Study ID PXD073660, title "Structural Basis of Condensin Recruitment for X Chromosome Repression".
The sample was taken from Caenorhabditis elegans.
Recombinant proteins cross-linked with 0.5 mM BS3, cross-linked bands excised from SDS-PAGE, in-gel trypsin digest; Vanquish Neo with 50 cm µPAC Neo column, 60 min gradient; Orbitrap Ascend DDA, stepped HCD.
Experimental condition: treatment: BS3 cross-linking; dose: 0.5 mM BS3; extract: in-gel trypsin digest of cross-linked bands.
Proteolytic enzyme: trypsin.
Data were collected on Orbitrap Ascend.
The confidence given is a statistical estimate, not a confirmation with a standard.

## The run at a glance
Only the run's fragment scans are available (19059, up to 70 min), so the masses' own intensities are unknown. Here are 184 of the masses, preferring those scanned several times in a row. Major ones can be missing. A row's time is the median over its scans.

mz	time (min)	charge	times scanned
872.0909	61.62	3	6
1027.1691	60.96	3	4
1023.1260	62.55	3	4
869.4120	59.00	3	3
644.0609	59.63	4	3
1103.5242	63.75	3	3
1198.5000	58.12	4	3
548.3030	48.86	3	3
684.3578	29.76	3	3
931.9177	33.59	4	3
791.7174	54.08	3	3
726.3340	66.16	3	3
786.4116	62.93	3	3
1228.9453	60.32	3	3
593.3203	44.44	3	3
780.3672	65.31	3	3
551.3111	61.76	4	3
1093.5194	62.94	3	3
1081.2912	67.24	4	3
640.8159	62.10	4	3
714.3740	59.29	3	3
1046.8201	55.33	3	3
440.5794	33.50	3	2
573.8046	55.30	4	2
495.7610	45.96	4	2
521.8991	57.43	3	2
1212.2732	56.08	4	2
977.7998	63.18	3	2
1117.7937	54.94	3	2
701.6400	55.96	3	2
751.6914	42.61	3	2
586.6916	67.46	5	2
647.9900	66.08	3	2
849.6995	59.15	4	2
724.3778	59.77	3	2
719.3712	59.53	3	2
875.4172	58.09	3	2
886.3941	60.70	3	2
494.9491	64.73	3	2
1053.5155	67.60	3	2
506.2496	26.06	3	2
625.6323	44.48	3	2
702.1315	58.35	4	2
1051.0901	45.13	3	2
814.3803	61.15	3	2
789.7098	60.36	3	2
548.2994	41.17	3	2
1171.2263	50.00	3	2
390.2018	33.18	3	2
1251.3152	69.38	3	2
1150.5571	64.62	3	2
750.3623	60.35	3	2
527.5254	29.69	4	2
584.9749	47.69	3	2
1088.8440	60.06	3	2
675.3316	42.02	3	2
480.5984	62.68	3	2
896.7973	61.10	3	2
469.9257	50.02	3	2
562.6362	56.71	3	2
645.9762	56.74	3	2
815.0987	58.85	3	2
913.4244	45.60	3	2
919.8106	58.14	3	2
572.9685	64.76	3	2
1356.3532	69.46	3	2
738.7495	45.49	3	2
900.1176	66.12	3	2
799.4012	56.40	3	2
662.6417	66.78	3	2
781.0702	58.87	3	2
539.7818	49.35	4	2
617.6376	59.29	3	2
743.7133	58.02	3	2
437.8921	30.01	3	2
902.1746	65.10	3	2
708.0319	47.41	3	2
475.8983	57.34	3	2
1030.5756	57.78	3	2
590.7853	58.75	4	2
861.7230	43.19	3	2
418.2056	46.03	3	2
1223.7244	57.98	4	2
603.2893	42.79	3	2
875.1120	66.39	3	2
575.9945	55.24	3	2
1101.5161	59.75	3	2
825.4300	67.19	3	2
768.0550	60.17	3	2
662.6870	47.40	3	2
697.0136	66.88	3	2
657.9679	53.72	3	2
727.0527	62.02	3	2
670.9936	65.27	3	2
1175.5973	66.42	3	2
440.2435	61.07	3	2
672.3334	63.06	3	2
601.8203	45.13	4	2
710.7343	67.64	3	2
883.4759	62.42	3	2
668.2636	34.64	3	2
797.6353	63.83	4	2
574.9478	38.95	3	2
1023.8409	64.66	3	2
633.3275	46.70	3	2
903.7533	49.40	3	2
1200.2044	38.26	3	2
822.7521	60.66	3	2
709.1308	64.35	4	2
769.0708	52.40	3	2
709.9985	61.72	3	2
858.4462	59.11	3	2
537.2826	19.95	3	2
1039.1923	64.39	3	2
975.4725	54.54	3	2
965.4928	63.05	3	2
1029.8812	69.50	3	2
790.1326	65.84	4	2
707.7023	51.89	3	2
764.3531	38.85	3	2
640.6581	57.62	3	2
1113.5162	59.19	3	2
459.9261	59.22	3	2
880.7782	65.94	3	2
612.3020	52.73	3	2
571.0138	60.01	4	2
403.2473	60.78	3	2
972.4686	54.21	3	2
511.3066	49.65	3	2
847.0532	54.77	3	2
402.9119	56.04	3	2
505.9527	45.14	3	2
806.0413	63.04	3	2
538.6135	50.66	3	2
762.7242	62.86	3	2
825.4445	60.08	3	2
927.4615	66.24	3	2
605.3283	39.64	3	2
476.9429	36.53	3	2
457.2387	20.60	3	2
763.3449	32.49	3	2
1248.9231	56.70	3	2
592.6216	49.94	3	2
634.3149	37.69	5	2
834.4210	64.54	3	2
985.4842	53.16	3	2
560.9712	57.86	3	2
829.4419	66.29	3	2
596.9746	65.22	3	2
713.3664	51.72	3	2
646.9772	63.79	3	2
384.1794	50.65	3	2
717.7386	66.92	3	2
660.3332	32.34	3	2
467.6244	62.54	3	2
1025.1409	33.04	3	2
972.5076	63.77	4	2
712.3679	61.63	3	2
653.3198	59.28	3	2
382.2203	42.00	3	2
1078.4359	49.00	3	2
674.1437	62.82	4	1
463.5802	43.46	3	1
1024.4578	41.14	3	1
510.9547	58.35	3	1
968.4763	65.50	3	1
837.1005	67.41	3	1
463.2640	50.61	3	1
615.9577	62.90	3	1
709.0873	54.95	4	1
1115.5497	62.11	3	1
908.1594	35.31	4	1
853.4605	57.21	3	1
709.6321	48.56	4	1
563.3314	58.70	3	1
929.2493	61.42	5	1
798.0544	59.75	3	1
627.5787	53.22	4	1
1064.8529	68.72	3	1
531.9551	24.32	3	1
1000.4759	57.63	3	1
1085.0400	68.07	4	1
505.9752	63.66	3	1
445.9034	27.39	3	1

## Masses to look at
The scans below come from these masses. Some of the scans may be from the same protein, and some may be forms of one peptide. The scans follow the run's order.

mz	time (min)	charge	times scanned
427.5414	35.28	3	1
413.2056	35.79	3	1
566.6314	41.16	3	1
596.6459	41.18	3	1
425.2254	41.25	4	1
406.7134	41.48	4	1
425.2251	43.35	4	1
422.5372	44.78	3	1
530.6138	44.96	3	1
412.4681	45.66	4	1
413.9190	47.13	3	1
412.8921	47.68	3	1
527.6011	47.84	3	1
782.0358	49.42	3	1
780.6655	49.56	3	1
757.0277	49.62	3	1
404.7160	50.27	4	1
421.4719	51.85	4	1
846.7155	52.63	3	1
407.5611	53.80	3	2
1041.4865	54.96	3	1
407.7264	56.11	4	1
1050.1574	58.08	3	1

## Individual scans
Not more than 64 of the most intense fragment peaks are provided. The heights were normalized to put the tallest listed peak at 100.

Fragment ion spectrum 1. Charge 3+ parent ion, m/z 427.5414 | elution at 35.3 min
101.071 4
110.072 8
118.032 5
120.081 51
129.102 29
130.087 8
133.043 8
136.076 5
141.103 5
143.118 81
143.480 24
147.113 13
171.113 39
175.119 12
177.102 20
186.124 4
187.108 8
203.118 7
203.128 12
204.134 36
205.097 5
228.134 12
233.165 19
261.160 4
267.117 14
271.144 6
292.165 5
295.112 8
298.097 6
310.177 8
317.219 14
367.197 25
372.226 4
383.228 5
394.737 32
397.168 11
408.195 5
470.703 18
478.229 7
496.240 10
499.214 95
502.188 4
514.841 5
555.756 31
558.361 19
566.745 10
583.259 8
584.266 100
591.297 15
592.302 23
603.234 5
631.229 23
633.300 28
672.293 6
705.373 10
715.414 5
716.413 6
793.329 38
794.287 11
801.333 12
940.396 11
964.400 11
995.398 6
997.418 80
Labelled peaks:
ion	m/z
imm. H	110.072
imm. F	120.081
y1-H2O+	129.102
y1-NH3+	130.087
imm. C(cam)	133.043
imm. Y	136.076
a2+	143.118
y1+	147.113
b2+	171.113
internal-GF-CO	177.102
internal-GF	205.097
internal-GIG	228.134
y2-H2O+	292.165
internal-C(+57.02)H	298.097
y2+	310.177
y5++	397.168
y6++	470.703
y3-H2O+	478.229
y3+	496.240
y7++	499.214
internal-GFC(+57.02)H	502.188
y8++	555.756
y9++	584.266
internal-FC(+57.02)HE(+57.02)	631.229
y4+	633.300
y5+	793.329
y6+	940.396
y7+	997.418
Peptide call: IGIGFC(+57.02)HE(+57.02)YK
Match probability: 0.65
Other contenders: IGIGFC(+57.02)HEYK(+57.02) (prob. 0.10)
The peaks do not settle the modification site.
Protein: Chromosome condensation protein dpy-27 (dpy-27, P48996), if the peptide is right

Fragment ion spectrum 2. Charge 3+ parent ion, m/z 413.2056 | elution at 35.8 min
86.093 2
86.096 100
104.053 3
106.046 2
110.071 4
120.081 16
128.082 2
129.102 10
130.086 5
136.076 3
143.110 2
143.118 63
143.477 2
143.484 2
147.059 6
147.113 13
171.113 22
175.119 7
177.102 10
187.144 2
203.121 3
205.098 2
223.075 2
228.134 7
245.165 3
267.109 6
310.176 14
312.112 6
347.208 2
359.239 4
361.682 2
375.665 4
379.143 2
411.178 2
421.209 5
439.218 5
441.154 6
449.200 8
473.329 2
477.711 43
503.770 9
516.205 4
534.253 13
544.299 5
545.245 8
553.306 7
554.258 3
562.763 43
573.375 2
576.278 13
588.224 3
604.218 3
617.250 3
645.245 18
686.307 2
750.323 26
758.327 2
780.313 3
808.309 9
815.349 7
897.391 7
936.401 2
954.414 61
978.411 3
Labelled peaks:
ion	m/z
imm. L/I	86.096
imm. H	110.071
imm. F	120.081
y1-H2O+	129.102
y1-NH3+	130.086
imm. Y	136.076
a2+	143.118
y1+	147.113
b2+	171.113
internal-GF-CO	177.102
internal-GF	205.098
internal-GIG	228.134
internal-HE	267.109
y2+	310.176
internal-C(+71.04)H	312.112
y5++	375.665
internal-GFC(+71.04)	379.143
y3-H2O+	421.209
y3+	439.218
internal-C(+71.04)HE	441.154
y6++	449.200
y7++	477.711
internal-GFC(+71.04)H	516.205
y8++	534.253
y9++	562.763
y4+	576.278
internal-FC(+71.04)HE	588.224
internal-C(+71.04)HEY	604.218
y5+	750.323
y6+	897.391
y7-H2O+	936.401
y7+	954.414
Peptide call: IGIGFC(+71.04)HEYK
Match probability: 0.90
Other contenders: none found
Protein: Chromosome condensation protein dpy-27 (dpy-27, P48996)

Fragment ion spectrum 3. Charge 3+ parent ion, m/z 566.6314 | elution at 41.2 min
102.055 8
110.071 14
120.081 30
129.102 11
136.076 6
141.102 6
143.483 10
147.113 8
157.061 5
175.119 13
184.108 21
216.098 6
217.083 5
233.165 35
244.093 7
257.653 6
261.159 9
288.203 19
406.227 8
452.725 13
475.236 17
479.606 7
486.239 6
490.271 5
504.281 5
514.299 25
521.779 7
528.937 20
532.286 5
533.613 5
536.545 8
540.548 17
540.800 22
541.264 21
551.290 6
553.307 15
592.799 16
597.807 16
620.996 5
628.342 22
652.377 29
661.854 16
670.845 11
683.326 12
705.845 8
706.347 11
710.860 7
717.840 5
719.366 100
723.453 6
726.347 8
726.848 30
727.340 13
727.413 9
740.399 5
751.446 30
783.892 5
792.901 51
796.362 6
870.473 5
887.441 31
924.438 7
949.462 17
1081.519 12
Labelled peaks:
ion	m/z
imm. E	102.055
imm. H	110.071
imm. F	120.081
y1+	175.119
a2+	233.165
y4++	257.653
b2+	261.159
y2+	288.203
b6++	406.227
b7++	486.239
b4+	504.281
y4+	514.299
y12+++	528.937
y8++	541.264
internal-DKIH(+57.02)	551.290
b9++	592.799
y9++	597.807
y5+	628.342
y10++	661.854
b11++	705.845
b11++ isotope	706.347
y11-NH3++	710.860
y11++	719.366
y6+	727.413
y12-H2O++	783.892
y12++	792.901
y7+	887.441
y8+	1081.519
Peptide call: LFDKIH(+57.02)C(+57.02)VNPEIR
Match probability: 0.90
Other contenders: none found
Protein: Chromosome condensation protein dpy-27 (dpy-27, P48996)

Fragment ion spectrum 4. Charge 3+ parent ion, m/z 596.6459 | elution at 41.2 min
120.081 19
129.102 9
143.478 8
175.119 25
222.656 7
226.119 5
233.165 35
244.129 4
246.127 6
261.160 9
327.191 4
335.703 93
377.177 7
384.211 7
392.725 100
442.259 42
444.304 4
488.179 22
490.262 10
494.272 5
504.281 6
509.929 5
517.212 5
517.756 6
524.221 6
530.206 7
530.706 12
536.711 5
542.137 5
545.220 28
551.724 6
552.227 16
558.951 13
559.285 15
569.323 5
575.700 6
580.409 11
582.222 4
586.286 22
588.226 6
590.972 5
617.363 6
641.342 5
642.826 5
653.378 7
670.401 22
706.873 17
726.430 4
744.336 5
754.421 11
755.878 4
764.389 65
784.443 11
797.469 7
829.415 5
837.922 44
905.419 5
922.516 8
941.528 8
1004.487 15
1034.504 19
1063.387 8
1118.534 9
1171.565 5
Relative to scan 3, this peptide measures about 90.04 Da heavier. The peaks in common include scan 3's b2+, b4+ and y1+. Moved by the same mass, divided by the ion's charge: that scan's y8+ to 1171.565 (y9+ here), y8++ to 586.286 (y9++ here), y9++ to 642.826 (y10++ here), y10++ to 706.873 (y11++ here), y11++ to 764.389 (y12++ here).
Labelled peaks:
ion	m/z
imm. F	120.081
y1+	175.119
y3++	222.656
a2+	233.165
b4-NH3++	244.129
b2+	261.160
y5-NH3++	327.191
y5++	335.703
y6-NH3++	384.211
y6++	392.725
y7++	442.259
y3+	444.304
internal-DKIH	494.272
b4+	504.281
y12+++	509.929
y8++	517.756
y13+++	558.951
y13+++ isotope	559.285
y9++	586.286
precursor-NH3+++	590.972
b5+	617.363
y10++	642.826
y5-NH3+	653.378
y5+	670.401
y11++	706.873
a6+	726.430
b6+	754.421
y12-NH3++	755.878
y12++	764.389
y6+	784.443
y13-NH3++	829.415
y13++	837.922
b7+	905.419
b8+	1004.487
y8+	1034.504
b9+	1118.534
y9+	1171.565
Peptide call: LFDKIHC(+47.98)VNPEIRR
Match probability: 0.90
Other contenders: none found
Protein: Chromosome condensation protein dpy-27 (dpy-27, P48996)

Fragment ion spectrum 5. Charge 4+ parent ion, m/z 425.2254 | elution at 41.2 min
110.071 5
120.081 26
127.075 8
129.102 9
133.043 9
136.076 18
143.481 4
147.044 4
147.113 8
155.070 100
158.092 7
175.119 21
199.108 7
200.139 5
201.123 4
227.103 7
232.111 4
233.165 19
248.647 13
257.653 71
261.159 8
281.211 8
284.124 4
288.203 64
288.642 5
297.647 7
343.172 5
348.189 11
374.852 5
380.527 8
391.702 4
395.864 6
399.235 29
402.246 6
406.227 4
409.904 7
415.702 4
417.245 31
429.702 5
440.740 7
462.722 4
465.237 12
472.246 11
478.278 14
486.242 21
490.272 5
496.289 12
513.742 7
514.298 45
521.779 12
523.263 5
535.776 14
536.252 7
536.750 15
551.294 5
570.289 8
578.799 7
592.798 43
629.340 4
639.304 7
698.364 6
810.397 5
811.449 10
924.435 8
Labelled peaks:
ion	m/z
imm. H	110.071
imm. F	120.081
imm. C(cam)	133.043
y1-NH3+	158.092
y1+	175.119
internal-PE-CO	199.108
internal-PE	227.103
a2+	233.165
y4-H2O++	248.647
y4++	257.653
b2+	261.159
y2+	288.203
a3+	348.189
y3-H2O+	399.235
b6++	406.227
y3+	417.245
b7++	486.242
y4-H2O+	496.289
y4+	514.298
b8++	535.776
internal-DKIH(+57.02)	551.294
b9++	592.798
b6+	811.449
Peptide call: LFDKIH(+57.02)C(+57.02)VNPEIR
Match probability: 0.25
Other contenders: LFDK(+57.02)IHC(+57.02)VNPEIR (prob. 0.25); (+57.02)-LFDKIHC(+57.02)VNPEIR (prob. 0.10); LFD(+57.02)KIHC(+57.02)VNPEIR (prob. 0.10)
The peaks do not settle the modification site.
Protein: Chromosome condensation protein dpy-27 (dpy-27, P48996), if the peptide is right

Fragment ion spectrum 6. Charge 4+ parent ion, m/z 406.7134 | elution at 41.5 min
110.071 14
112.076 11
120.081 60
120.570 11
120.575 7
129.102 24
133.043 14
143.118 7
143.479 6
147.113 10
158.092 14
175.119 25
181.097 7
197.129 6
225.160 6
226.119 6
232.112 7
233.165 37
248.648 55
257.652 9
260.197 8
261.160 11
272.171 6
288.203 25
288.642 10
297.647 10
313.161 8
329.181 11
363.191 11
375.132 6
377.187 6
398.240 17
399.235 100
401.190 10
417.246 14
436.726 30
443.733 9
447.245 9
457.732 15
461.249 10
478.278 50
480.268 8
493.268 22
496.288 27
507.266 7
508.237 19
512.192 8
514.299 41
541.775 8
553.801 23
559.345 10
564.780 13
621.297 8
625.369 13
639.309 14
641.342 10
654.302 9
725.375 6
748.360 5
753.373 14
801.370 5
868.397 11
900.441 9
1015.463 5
Relative to scan 3, the neutral mass is about 74.05 Da lighter. The peaks in common include that scan's b2+, y1+, y2+, y4+ and y4++.
Labelled peaks:
ion	m/z
imm. H	110.071
imm. F	120.081
imm. C(cam)	133.043
y1-NH3+	158.092
y1+	175.119
a2+	233.165
y4-H2O++	248.648
y4++	257.652
b2+	261.160
y2+	288.203
y5-NH3++	297.647
y3-H2O+	399.235
y3+	417.246
b7++	457.732
y4-H2O+	496.288
b8++	507.266
y4+	514.299
Peptide call: LFDKIHC(+57.02)VN(-17.03)PEIR
Match probability: 0.90
Other contenders: none found
Protein: Chromosome condensation protein dpy-27 (dpy-27, P48996)

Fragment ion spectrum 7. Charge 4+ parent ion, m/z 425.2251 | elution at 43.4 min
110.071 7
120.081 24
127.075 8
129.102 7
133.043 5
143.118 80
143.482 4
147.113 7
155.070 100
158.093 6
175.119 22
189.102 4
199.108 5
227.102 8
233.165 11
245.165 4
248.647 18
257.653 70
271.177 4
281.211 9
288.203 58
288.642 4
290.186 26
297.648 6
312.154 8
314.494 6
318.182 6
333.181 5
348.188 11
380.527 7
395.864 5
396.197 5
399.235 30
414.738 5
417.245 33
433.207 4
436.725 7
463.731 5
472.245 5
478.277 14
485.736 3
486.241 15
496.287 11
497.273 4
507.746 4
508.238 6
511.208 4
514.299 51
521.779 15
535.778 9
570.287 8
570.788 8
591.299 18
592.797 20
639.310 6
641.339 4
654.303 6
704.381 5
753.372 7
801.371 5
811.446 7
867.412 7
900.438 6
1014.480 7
The same neutral mass as scan 3, at another charge, but 2 min later. A modification may sit on another residue here, which would move the fragments between the two sites. The peaks in common include that scan's b7++, b9++, y1+, y2+, y4+ and y4++.
Labelled peaks:
ion	m/z
imm. H	110.071
imm. F	120.081
imm. C(cam)	133.043
a1+	143.118
y1-NH3+	158.093
y1+	175.119
internal-PE-CO	199.108
internal-PE	227.102
y4-H2O++	248.647
y4++	257.653
y2-NH3+	271.177
y2+	288.203
a2+	290.186
b2+	318.182
y3-H2O+	399.235
y3+	417.245
b3+	433.207
b7++	486.241
y4-H2O+	496.287
y4-NH3+	497.273
internal-HC(+57.02)VN	511.208
y4+	514.299
b8++	535.778
b9++	592.797
b6+	811.446
Peptide call: (+57.02)-LFDKIHC(+57.02)VNPEIR
Match probability: 0.70
Other contenders: none found
Protein: Chromosome condensation protein dpy-27 (dpy-27, P48996), if the peptide is right

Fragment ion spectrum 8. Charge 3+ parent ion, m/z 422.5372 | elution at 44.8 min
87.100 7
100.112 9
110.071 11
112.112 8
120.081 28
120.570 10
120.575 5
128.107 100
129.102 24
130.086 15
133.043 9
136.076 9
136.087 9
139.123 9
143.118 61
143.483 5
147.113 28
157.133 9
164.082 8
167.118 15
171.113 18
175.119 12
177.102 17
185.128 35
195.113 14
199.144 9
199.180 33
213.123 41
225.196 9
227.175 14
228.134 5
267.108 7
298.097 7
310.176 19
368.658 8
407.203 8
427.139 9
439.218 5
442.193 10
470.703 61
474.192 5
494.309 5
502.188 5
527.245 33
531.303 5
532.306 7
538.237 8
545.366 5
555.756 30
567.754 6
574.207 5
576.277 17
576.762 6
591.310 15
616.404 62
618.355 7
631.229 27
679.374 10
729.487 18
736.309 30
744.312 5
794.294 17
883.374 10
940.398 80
Against scan 2, this peptide measures about 27.99 Da heavier. The peaks in common include that scan's y1+, y2+, y3+ and y4+.
Labelled peaks:
ion	m/z
imm. H	110.071
imm. F	120.081
a1+	128.107
y1-H2O+	129.102
y1-NH3+	130.086
imm. C(cam)	133.043
imm. Y	136.076
internal-GI-CO	143.118
y1+	147.113
internal-GI	171.113
a2+	185.128
b2-H2O+	195.113
b2+	213.123
internal-GIG	228.134
internal-HE	267.108
internal-C(+57.02)H	298.097
y2+	310.176
y5++	368.658
internal-C(+57.02)HE	427.139
y3+	439.218
y6++	442.193
y7++	470.703
internal-GFC(+57.02)H	502.188
y8++	527.245
y9++	555.756
internal-FC(+57.02)HE	574.207
y4+	576.277
y5+	736.309
y6+	883.374
y7+	940.398
Peptide call: (+42.01)-IGIGFC(+57.02)HEYK
Match probability: 0.75
Other contenders: none found
Protein: Chromosome condensation protein dpy-27 (dpy-27, P48996), if the peptide is right

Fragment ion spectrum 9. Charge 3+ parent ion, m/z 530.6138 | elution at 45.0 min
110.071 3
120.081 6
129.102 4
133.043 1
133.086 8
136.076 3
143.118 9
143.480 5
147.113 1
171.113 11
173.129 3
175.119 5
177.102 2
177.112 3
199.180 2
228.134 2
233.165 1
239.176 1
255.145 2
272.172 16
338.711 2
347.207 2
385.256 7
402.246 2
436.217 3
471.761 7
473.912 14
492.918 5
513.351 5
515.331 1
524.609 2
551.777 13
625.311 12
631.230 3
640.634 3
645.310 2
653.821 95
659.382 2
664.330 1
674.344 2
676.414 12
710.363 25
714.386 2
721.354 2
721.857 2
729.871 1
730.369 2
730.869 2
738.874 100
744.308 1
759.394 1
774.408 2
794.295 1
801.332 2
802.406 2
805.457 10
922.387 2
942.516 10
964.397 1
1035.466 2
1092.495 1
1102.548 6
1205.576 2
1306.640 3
Relative to scan 2, this peptide measures about 352.22 Da heavier. The peaks in common include that scan's b2+. Moved by the same mass, divided by the ion's charge: scan 2's y5+ to 1102.548 (y8+ here), y5++ to 551.777 (y8++ here), y6++ to 625.311 (y9++ here), y7+ to 1306.640 (y10+ here), y7++ to 653.821 (y10++ here).
Labelled peaks:
ion	m/z
imm. H	110.071
imm. F	120.081
imm. C(cam)	133.043
imm. Y	136.076
a2+	143.118
b2+	171.113
y1+	175.119
internal-GIG	228.134
y2-NH3+	255.145
y2+	272.172
y5++	338.711
y3+	385.256
y10+++	436.217
y7++	471.761
y11+++	473.912
y12+++	492.918
y4+	513.351
precursor-H2O+++	524.609
y8++	551.777
y9++	625.311
y10-NH3++	645.310
y10++	653.821
y5-NH3+	659.382
y5+	676.414
y11++	710.363
y12-H2O++	729.871
y12-H2O++ isotope	730.369
y12-H2O++ 2nd isotope	730.869
y12++	738.874
y6+	805.457
y7+	942.516
y8+	1102.548
b10+	1205.576
y10+	1306.640
Peptide call: IGIGFC(+57.02)HEYKLPR
Match probability: 0.99
Other contenders: none found
Protein: Chromosome condensation protein dpy-27 (dpy-27, P48996)

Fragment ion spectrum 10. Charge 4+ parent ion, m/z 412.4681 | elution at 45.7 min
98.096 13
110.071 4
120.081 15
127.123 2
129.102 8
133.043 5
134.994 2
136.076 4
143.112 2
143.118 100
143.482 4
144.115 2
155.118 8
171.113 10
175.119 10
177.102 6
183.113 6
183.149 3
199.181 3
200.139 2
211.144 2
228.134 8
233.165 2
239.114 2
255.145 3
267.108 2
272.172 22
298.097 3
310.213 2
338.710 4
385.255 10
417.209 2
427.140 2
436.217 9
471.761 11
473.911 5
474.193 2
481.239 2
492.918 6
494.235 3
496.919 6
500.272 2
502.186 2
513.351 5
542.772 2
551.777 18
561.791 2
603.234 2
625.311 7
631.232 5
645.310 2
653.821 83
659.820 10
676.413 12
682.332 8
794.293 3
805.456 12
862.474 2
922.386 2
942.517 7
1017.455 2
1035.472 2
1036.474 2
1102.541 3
Labelled peaks: no assignments
Peptide call: unassigned

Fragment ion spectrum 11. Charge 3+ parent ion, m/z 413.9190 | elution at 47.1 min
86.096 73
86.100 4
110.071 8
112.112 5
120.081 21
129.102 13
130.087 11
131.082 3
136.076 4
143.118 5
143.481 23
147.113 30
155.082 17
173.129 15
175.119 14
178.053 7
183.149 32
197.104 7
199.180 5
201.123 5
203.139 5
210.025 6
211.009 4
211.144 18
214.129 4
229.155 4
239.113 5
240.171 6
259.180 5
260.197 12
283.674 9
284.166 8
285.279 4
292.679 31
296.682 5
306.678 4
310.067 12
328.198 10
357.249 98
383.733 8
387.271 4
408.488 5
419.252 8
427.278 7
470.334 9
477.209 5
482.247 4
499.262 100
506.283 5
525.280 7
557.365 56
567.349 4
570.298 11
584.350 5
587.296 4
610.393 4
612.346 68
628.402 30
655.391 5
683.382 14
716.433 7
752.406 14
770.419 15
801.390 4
Labelled peaks:
ion	m/z
imm. L/I	86.096
y1-H2O+	129.102
y1-NH3+	130.087
y1+	147.113
internal-SI-CO	173.129
internal-IP-CO	183.149
b2-NH3+	197.104
internal-SI	201.123
internal-IP	211.144
b2+	214.129
y2+	260.197
b6++	306.678
y3+	357.249
y4+	470.334
b5+	499.262
y5+	557.365
a6+	584.350
y6-H2O+	610.393
b6+	612.346
y6+	628.402
a7+	655.391
b7+	683.382
b8-H2O+	752.406
b8+	770.419
Peptide call: GRLGDLASIPIK
Match probability: 0.99
Other contenders: none found
Protein: Chromosome condensation protein dpy-27 (dpy-27, P48996)

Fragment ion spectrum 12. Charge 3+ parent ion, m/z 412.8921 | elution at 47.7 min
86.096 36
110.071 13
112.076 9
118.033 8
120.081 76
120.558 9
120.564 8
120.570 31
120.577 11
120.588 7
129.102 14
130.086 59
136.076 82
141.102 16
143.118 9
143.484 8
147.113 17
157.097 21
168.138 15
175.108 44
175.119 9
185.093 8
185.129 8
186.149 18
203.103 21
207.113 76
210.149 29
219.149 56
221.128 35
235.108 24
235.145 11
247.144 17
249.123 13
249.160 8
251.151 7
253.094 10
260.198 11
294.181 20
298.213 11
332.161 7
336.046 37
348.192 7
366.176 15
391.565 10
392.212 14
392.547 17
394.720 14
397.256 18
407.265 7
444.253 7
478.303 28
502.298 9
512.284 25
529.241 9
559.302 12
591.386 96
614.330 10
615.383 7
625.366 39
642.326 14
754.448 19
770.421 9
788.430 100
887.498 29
Labelled peaks: no assignments
Peptide call: none found

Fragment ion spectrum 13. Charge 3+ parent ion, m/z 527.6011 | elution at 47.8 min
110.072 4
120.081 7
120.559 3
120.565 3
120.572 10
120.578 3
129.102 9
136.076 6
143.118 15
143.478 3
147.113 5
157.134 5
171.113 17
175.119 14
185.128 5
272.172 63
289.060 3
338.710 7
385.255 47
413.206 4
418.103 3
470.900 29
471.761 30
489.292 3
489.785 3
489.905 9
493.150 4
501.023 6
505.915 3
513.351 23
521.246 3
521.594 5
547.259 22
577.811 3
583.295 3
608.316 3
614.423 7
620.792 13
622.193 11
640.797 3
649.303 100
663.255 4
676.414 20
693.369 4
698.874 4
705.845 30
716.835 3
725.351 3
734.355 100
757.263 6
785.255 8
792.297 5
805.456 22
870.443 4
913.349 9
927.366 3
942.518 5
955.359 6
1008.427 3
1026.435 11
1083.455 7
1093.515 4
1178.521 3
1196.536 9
Against scan 9, this peptide measures about 9.04 Da lighter. Recurring here: that scan's y2+, y3+, y4+, y5+, y5++, y6+, y7+ and y7++. Moved by the same mass, divided by the ion's charge: scan 9's b10+ to 1196.536, y8+ to 1093.515, y8++ to 547.259, y9++ to 620.792, y10++ to 649.303.
Labelled peaks:
ion	m/z
imm. H	110.072
imm. F	120.081
imm. Y	136.076
a2+	143.118
b2+	171.113
y1+	175.119
y2+	272.172
internal-C(+47.98)H	289.060
y5++	338.710
y3+	385.255
internal-C(+47.98)HE	418.103
y11+++	470.900
y7++	471.761
y12+++	489.905
internal-GFC(+47.98)H	493.150
y4+	513.351
precursor-H2O+++	521.594
y8++	547.259
y9++	620.792
y10-NH3++	640.797
y10++	649.303
y5+	676.414
y11++	705.845
y12-H2O++	725.351
y12++	734.355
y6+	805.456
y7+	942.518
y8+	1093.515
b10-H2O+	1178.521
b10+	1196.536
Peptide call: IGIGFC(+47.98)HEYKLPR
Match probability: 0.90
Other contenders: none found
Protein: Chromosome condensation protein dpy-27 (dpy-27, P48996)

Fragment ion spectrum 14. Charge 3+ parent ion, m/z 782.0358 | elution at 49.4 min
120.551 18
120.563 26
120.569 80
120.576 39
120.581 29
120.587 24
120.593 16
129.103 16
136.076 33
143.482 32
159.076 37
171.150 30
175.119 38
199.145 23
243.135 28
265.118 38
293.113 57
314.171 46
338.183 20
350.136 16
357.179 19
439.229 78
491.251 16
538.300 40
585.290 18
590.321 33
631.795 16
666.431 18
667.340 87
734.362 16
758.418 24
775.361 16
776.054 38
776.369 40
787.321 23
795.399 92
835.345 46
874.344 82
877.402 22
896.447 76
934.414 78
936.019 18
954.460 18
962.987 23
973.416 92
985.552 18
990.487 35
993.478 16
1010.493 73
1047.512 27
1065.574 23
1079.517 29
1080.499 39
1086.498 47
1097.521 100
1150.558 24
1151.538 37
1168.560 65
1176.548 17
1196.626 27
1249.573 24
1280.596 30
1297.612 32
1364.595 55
Labelled peaks:
ion	m/z
imm. Y	136.076
internal-AS	159.076
y1+	175.119
internal-EL	243.135
a2+	265.118
b2+	293.113
internal-IEA	314.171
y2+	338.183
internal-QEV	357.179
y3+	439.229
y4+	538.300
y5+	667.340
y6+	795.399
b6+	835.345
y7+	896.447
b7+	934.414
y8+	1010.493
y9-H2O+	1079.517
y9-NH3+	1080.499
y9+	1097.521
y10-H2O+	1150.558
y10-NH3+	1151.538
y10+	1168.560
b9+	1176.548
y11+	1297.612
Peptide call: YELD(+57.02)QEVIEASNTQEVTYR
Match probability: 0.30
Other contenders: YELDQE(+57.02)VIEASNTQEVTYR (prob. 0.25); YE(+57.02)LDQEVIEASNTQEVTYR (prob. 0.10); (+57.02)-YELDQEVIEASNTQEVTYR (prob. 0.05)
The peaks do not settle the modification site.
Protein: Chromosome condensation protein dpy-27 (dpy-27, P48996), if the peptide is right

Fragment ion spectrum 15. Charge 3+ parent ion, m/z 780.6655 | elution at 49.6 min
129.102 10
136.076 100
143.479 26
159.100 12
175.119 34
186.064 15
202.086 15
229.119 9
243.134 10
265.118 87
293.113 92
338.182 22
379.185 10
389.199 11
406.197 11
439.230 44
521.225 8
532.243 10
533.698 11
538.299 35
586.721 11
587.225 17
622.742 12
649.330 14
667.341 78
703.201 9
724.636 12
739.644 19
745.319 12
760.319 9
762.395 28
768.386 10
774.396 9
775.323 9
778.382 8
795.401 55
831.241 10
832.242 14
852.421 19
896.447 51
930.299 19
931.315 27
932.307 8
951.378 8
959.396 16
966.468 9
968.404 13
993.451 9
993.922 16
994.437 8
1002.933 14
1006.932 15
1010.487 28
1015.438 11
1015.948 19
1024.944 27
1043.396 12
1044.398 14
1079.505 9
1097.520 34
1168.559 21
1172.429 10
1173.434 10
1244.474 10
Labelled peaks:
ion	m/z
imm. Y	136.076
y1+	175.119
internal-LD	229.119
internal-EL	243.134
a2+	265.118
b2+	293.113
y2+	338.182
y6-H2O++	389.199
b3+	406.197
y3+	439.230
b4+	521.225
y4+	538.299
y5-H2O+	649.330
y5+	667.341
y6+	795.401
b6+	831.241
y7+	896.447
b7+	930.299
y16-NH3++	959.396
y8+	1010.487
y17-H2O++	1015.438
y17-H2O++ isotope	1015.948
b8+	1043.396
b8+ isotope	1044.398
y9-H2O+	1079.505
y9+	1097.520
y10+	1168.559
b9+	1172.429
b9+ isotope	1173.434
Peptide call: YELDQEVIEASNTQEVTYR + an iron(III) ion in place of three protons (+52.911 Da) (site open)
Match probability: 0.90
Other contenders: none found
Protein: Chromosome condensation protein dpy-27 (dpy-27, P48996)

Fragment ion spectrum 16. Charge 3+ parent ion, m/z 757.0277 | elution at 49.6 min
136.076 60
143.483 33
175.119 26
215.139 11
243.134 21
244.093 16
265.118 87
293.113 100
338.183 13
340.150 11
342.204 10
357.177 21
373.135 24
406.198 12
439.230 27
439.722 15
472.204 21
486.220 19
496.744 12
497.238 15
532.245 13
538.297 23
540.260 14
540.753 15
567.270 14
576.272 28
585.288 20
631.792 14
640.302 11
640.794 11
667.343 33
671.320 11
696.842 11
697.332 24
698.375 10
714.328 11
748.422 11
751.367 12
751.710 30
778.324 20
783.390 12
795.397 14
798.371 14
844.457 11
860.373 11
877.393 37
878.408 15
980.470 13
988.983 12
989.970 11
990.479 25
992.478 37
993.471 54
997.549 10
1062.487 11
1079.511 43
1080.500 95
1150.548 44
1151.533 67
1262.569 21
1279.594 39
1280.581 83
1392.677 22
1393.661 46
Compared with scan 15, the neutral mass is about 70.91 Da lighter. Recurring here: scan 15's b2+, b3+, y1+, y2+, y3+, y4+, y5+ and y6+.
Labelled peaks:
ion	m/z
imm. Y	136.076
y1+	175.119
internal-EL-CO	215.139
internal-EL	243.134
internal-DQ	244.093
a2+	265.118
b2+	293.113
y2+	338.183
internal-EVI	342.204
internal-LDQ	357.177
internal-DQE	373.135
b3+	406.198
y3+	439.230
y7++	439.722
internal-DQEV	472.204
internal-ELDQ	486.220
y8++	496.744
y4+	538.297
y9++	540.260
y10-NH3++	567.270
y11-NH3++	631.792
y11++	640.302
y5+	667.343
y12++	696.842
b6+	778.324
y6+	795.397
b7-NH3+	860.373
b7+	877.393
y17-NH3++	980.470
y17++	988.983
b8+	990.479
y8+	992.478
y9-NH3+	1062.487
y9+	1079.511
y10+	1150.548
y11-NH3+	1262.569
y11+	1279.594
y12+	1392.677
Peptide call: YELDQEVIEASNT(-18.01)QEVTYR
Match probability: 0.90
Other contenders: none found
Protein: Chromosome condensation protein dpy-27 (dpy-27, P48996)

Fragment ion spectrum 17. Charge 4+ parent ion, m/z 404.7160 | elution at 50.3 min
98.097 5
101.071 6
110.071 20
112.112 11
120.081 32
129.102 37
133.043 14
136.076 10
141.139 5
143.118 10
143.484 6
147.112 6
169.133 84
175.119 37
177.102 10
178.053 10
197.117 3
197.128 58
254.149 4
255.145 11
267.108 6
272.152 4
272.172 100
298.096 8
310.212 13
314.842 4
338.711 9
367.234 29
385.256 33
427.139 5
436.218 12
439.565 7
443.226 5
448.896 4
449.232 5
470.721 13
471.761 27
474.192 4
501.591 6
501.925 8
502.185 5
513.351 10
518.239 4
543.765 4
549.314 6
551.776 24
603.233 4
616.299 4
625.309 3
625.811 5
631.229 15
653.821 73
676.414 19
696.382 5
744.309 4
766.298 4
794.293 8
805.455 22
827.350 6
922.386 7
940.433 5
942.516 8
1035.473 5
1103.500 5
Relative to scan 9, the neutral mass is about 26.02 Da heavier. Shared peaks include that scan's y5++, y6+, y7+, y7++, y8++, y9++, y10++ and y10+++. Shifted by that mass: scan 9's b2+ to 197.128.
Labelled peaks:
ion	m/z
imm. H	110.071
a1+	112.112
imm. F	120.081
imm. C(cam)	133.043
imm. Y	136.076
a2+	169.133
y1+	175.119
b2+	197.128
y2-NH3+	255.145
internal-HE	267.108
y2+	272.172
internal-C(+57.02)H	298.096
b3+	310.212
y7+++	314.842
y5++	338.711
b4+	367.234
y3+	385.256
internal-C(+57.02)HE	427.139
y10+++	436.218
b11+++	448.896
b11+++ isotope	449.232
b8++	470.721
y7++	471.761
internal-GFC(+57.02)H	502.185
y4+	513.351
y8++	551.776
b10++	616.299
y9++	625.309
y9++ isotope	625.811
y10++	653.821
y5+	676.414
y6+	805.455
b8+	940.433
y7+	942.516
b9+	1103.500
Peptide call: (+26.02)-IGIGFC(+57.02)HEYKLPR
Match probability: 0.85
Other contenders: none found
Protein: Chromosome condensation protein dpy-27 (dpy-27, P48996)

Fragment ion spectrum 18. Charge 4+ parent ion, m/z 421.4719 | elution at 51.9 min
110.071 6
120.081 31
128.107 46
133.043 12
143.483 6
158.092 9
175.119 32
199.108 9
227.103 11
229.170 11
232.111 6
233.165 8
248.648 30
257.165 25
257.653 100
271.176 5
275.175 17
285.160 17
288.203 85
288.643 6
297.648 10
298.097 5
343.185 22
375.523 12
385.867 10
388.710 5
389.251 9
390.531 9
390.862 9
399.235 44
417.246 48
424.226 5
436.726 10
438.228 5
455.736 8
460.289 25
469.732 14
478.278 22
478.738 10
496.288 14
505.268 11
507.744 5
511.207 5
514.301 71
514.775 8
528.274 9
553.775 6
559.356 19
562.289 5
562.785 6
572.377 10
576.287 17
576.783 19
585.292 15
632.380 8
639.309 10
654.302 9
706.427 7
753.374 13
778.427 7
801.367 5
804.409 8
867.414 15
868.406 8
Relative to scan 3, the neutral mass is about 15.01 Da lighter. Shared peaks include that scan's y1+, y2+, y4+ and y4++. Shifted by that mass, divided by the ion's charge: scan 3's b7++ to 478.738, b9++ to 585.292.
Labelled peaks:
ion	m/z
imm. H	110.071
imm. F	120.081
a1+	128.107
imm. C(cam)	133.043
y1-NH3+	158.092
y1+	175.119
internal-PE-CO	199.108
internal-PE	227.103
y4-H2O++	248.648
y4++	257.653
y2-NH3+	271.176
a2+	275.175
b2-H2O+	285.160
y2+	288.203
internal-HC(+57.02)	298.097
b9+++	390.531
b9+++ isotope	390.862
y3-H2O+	399.235
y3+	417.246
b7-H2O++	469.732
b7++	478.738
y4-H2O+	496.288
internal-HC(+57.02)VN	511.207
y4+	514.301
b8++	528.274
b9-H2O++	576.287
b9-NH3++	576.783
b9++	585.292
b6-H2O+	778.427
Peptide call: (+42.01)-LFDKIHC(+57.02)VNPEIR
Match probability: 0.85
Other contenders: none found
Protein: Chromosome condensation protein dpy-27 (dpy-27, P48996)

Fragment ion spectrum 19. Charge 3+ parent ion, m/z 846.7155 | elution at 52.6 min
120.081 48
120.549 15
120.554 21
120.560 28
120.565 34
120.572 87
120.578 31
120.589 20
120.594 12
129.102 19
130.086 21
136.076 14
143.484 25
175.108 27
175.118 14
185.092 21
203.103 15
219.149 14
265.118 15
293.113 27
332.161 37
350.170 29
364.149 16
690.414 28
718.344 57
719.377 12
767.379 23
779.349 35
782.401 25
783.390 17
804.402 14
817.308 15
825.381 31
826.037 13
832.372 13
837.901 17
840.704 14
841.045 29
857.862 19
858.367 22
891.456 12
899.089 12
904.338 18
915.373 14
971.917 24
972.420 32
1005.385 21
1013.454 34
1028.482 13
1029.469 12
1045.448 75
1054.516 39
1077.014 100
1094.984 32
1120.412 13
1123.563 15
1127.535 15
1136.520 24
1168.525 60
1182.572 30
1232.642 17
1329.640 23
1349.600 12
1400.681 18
Labelled peaks:
ion	m/z
imm. F	120.081
y1-H2O+	129.102
y1-NH3+	130.086
a2+	175.108
b2-H2O+	185.092
b2+	203.103
b3-H2O+	332.161
b3+	350.170
b13++	767.379
y20+++	779.349
y7+	817.308
precursor-CH4SO+++	825.381
precursor-H2O+++	840.704
precursor-NH3+++	841.045
y15++	857.862
y15++ isotope	858.367
y8+	904.338
y16++	915.373
y17++	971.917
y17++ isotope	972.420
y9+	1005.385
y18-CH4SO++	1013.454
y18++	1045.448
y19++	1094.984
y10+	1120.412
y20-CH4SO++	1136.520
y20++	1168.525
Peptide call: TTFVFLDHLKDTDTSGM(+31.99)DSTM(+15.99)K
Match probability: 0.35
Other contenders: none found
Protein: Chromosome condensation protein dpy-27 (dpy-27, P48996), if the peptide is right

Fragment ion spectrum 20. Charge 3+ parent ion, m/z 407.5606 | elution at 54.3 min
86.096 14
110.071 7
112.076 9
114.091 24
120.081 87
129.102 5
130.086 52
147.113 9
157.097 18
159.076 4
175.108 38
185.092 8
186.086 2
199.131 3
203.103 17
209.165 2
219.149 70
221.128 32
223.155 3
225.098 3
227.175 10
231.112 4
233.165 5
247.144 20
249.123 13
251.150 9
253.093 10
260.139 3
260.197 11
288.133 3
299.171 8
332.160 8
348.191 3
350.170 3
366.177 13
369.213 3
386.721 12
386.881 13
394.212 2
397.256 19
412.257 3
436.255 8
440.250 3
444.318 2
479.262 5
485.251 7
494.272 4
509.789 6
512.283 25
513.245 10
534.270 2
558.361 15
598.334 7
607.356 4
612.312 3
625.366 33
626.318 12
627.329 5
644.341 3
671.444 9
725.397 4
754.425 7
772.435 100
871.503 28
Labelled peaks:
ion	m/z
imm. L/I	86.096
imm. H	110.071
imm. F	120.081
y1-H2O+	129.102
y1-NH3+	130.086
y1+	147.113
a2+	175.108
b2-H2O+	185.092
y3++	199.131
b2+	203.103
internal-FV-CO	219.149
internal-TF-CO	221.128
internal-HL-CO	223.155
internal-DH-CO	225.098
internal-TF-H2O	231.112
internal-FV	247.144
internal-TF	249.123
internal-HL	251.150
internal-DH	253.093
y2+	260.197
b3-H2O+	332.160
internal-TFV	348.191
b3+	350.170
internal-LDH	366.177
y6++	386.721
internal-FVF	394.212
y3+	397.256
y7++	436.255
internal-LDHL	479.262
y4-H2O+	494.272
y8++	509.789
y4+	512.283
internal-FLDH	513.245
y5-H2O+	607.356
y5+	625.366
y6-H2O+	754.425
y6+	772.435
y7+	871.503
Peptide call: TTFVFLDHLK
Match probability: 0.99
Other contenders: none found
Protein: Chromosome condensation protein dpy-27 (dpy-27, P48996)

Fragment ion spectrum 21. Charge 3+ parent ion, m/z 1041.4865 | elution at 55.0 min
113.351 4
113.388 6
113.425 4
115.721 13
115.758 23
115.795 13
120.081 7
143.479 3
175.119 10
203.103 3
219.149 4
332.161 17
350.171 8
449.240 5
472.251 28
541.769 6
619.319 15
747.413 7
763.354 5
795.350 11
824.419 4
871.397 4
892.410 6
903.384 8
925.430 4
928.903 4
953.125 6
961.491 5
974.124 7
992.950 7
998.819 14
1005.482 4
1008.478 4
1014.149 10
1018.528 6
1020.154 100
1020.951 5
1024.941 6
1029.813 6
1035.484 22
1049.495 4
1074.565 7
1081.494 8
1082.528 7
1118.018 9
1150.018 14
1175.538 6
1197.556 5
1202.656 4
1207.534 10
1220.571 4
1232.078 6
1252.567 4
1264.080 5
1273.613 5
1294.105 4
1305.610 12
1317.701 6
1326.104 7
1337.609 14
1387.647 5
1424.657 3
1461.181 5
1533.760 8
Compared with scan 20, the neutral mass is about 1901.78 Da heavier. Recurring here: that scan's b2+ and b3+. Moved by the same mass, divided by the ion's charge: scan 20's y3++ to 1150.018 (y20++ here), y6++ to 1337.609 (y23++ here).
Labelled peaks:
ion	m/z
imm. F	120.081
y1+	175.119
b2+	203.103
b3-H2O+	332.161
b3+	350.171
b4+	449.240
y4+	472.251
y9++	541.769
y5+	619.319
y6+	747.413
y14-CH4SO++	763.354
y14++	795.350
b7+	824.419
y16++	903.384
y25+++	974.124
y18-CH4SO++	992.950
y9-CH4SO+	1018.528
precursor-CH4SO+++	1020.154
y18++	1024.941
precursor-H2O+++	1035.484
y19-CH4SO++	1049.495
b9+	1074.565
y19++	1081.494
y9+	1082.528
y20-CH4SO++	1118.018
y20++	1150.018
y21-CH4SO++	1175.538
y10+	1197.556
b10+	1202.656
y21++	1207.534
y22-CH4SO++	1232.078
b22++	1252.567
y22++	1264.080
y23-CH4SO++	1305.610
b23++	1326.104
y23++	1337.609
y13-CH4SO+	1424.657
b13+	1533.760
Peptide call: TTFVFLDHLKDTDTSGM(+15.99)DSTM(+15.99)KFPAER
Match probability: 0.99
Other contenders: none found
Protein: Chromosome condensation protein dpy-27 (dpy-27, P48996)

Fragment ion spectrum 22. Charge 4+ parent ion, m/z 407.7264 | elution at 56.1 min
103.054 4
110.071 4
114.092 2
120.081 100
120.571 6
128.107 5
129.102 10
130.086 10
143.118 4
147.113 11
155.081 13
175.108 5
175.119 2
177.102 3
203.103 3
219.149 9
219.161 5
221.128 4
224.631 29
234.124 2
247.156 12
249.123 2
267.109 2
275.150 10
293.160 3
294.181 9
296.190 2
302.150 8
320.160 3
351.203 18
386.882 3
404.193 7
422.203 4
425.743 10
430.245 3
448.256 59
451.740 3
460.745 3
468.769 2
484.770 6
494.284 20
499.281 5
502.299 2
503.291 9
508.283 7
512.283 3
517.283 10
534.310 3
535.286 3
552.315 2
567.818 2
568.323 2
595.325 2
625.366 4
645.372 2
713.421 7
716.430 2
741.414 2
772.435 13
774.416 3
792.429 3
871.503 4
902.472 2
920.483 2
Labelled peaks:
ion	m/z
imm. H	110.071
imm. F	120.081
a1+	128.107
y1-H2O+	129.102
y1-NH3+	130.086
y1+	147.113
internal-PG	155.081
y4++	224.631
internal-HE	267.109
b2-H2O+	275.150
b2+	293.160
y2+	294.181
internal-FPG	302.150
y3+	351.203
b3-H2O+	404.193
b3+	422.203
y4-H2O+	430.245
y4+	448.256
b8-H2O++	451.740
b8++	460.745
b9-H2O++	508.283
b9++	517.283
b4+	535.286
y5+	595.325
b5-H2O+	645.372
b6-H2O+	774.416
b6+	792.429
b8-H2O+	902.472
b8+	920.483
Peptide call: (+42.01)-LHELKEAGLFPGFK
Match probability: 0.90
Other contenders: none found
Protein: Chromosome condensation protein dpy-27 (dpy-27, P48996)

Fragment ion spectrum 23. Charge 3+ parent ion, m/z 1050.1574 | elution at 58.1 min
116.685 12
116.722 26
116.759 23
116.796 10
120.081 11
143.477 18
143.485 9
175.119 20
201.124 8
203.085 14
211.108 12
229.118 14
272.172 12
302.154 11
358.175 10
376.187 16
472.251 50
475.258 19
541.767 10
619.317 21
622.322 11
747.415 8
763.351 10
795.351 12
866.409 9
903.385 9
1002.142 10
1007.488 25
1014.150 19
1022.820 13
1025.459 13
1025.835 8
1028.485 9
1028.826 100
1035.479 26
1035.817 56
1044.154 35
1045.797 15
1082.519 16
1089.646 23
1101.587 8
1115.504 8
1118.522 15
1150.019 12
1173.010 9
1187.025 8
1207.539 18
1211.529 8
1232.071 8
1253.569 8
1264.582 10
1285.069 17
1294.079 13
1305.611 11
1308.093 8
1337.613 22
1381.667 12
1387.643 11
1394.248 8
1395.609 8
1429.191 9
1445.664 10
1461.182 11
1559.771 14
Labelled peaks:
ion	m/z
imm. F	120.081
y1+	175.119
y3-NH3+	358.175
internal-FLD	376.187
y4+	472.251
internal-VFLD	475.258
y9++	541.767
y5+	619.317
y6+	747.415
b18-NH3++	1025.459
precursor-CH4SO+++	1028.826
precursor-H2O+++	1044.154
y9+	1082.519
b24++	1387.643
Peptide call: (+42.01)-TTFVFLDHLKDTDTSGMDSTM(+15.99)KFPAER
Match probability: 0.25
Other contenders: TTFVFLDHLK(+42.01)DTDTSGMDSTM(+15.99)KFPAER (prob. 0.10)
The peaks do not settle the modification site.
Protein: Chromosome condensation protein dpy-27 (dpy-27, P48996), if the peptide is right

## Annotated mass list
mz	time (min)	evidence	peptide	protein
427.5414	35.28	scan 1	IGIGFC(+57.02)HE(+57.02)YK (uncertain)	dpy-27, if the peptide is right
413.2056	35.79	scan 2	IGIGFC(+71.04)HEYK	dpy-27
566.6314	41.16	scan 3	LFDKIH(+57.02)C(+57.02)VNPEIR	dpy-27
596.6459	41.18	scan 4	LFDKIHC(+47.98)VNPEIRR	dpy-27
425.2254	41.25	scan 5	LFDKIH(+57.02)C(+57.02)VNPEIR (only a guess)	dpy-27, if the peptide is right
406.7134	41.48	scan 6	LFDKIHC(+57.02)VN(-17.03)PEIR	dpy-27
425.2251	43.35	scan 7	(+57.02)-LFDKIHC(+57.02)VNPEIR (uncertain)	dpy-27, if the peptide is right
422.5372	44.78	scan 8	(+42.01)-IGIGFC(+57.02)HEYK (uncertain)	dpy-27, if the peptide is right
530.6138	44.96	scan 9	IGIGFC(+57.02)HEYKLPR	dpy-27
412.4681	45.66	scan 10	unassigned	-
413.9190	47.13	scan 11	GRLGDLASIPIK	dpy-27
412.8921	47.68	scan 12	unassigned	-
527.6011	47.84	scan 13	IGIGFC(+47.98)HEYKLPR	dpy-27
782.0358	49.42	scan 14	YELD(+57.02)QEVIEASNTQEVTYR (only a guess)	dpy-27, if the peptide is right
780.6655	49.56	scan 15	YELDQEVIEASNTQEVTYR, carrying an iron(III) ion in place of three protons (+52.911 Da) at an undetermined site	dpy-27
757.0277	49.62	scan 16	YELDQEVIEASNT(-18.01)QEVTYR	dpy-27
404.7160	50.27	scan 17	(+26.02)-IGIGFC(+57.02)HEYKLPR	dpy-27
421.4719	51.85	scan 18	(+42.01)-LFDKIHC(+57.02)VNPEIR	dpy-27
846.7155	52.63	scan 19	TTFVFLDHLKDTDTSGM(+31.99)DSTM(+15.99)K (only a guess)	dpy-27, if the peptide is right
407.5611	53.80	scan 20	TTFVFLDHLK	dpy-27
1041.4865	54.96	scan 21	TTFVFLDHLKDTDTSGM(+15.99)DSTM(+15.99)KFPAER	dpy-27
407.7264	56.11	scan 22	(+42.01)-LHELKEAGLFPGFK	dpy-27
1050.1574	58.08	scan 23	(+42.01)-TTFVFLDHLKDTDTSGMDSTM(+15.99)KFPAER (only a guess)	dpy-27, if the peptide is right

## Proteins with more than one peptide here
- Scans 2, 3, 4, 6, 9, 11, 13, 15, 16, 17, 18, 20, 21 and 22: 9 peptides of Chromosome condensation protein dpy-27 (dpy-27, P48996). These scans cover residues 586-604, 611-636 and 662-715 of its 1469 residues. Scans 1, 5, 7, 8, 14, 19 and 23 may belong here too.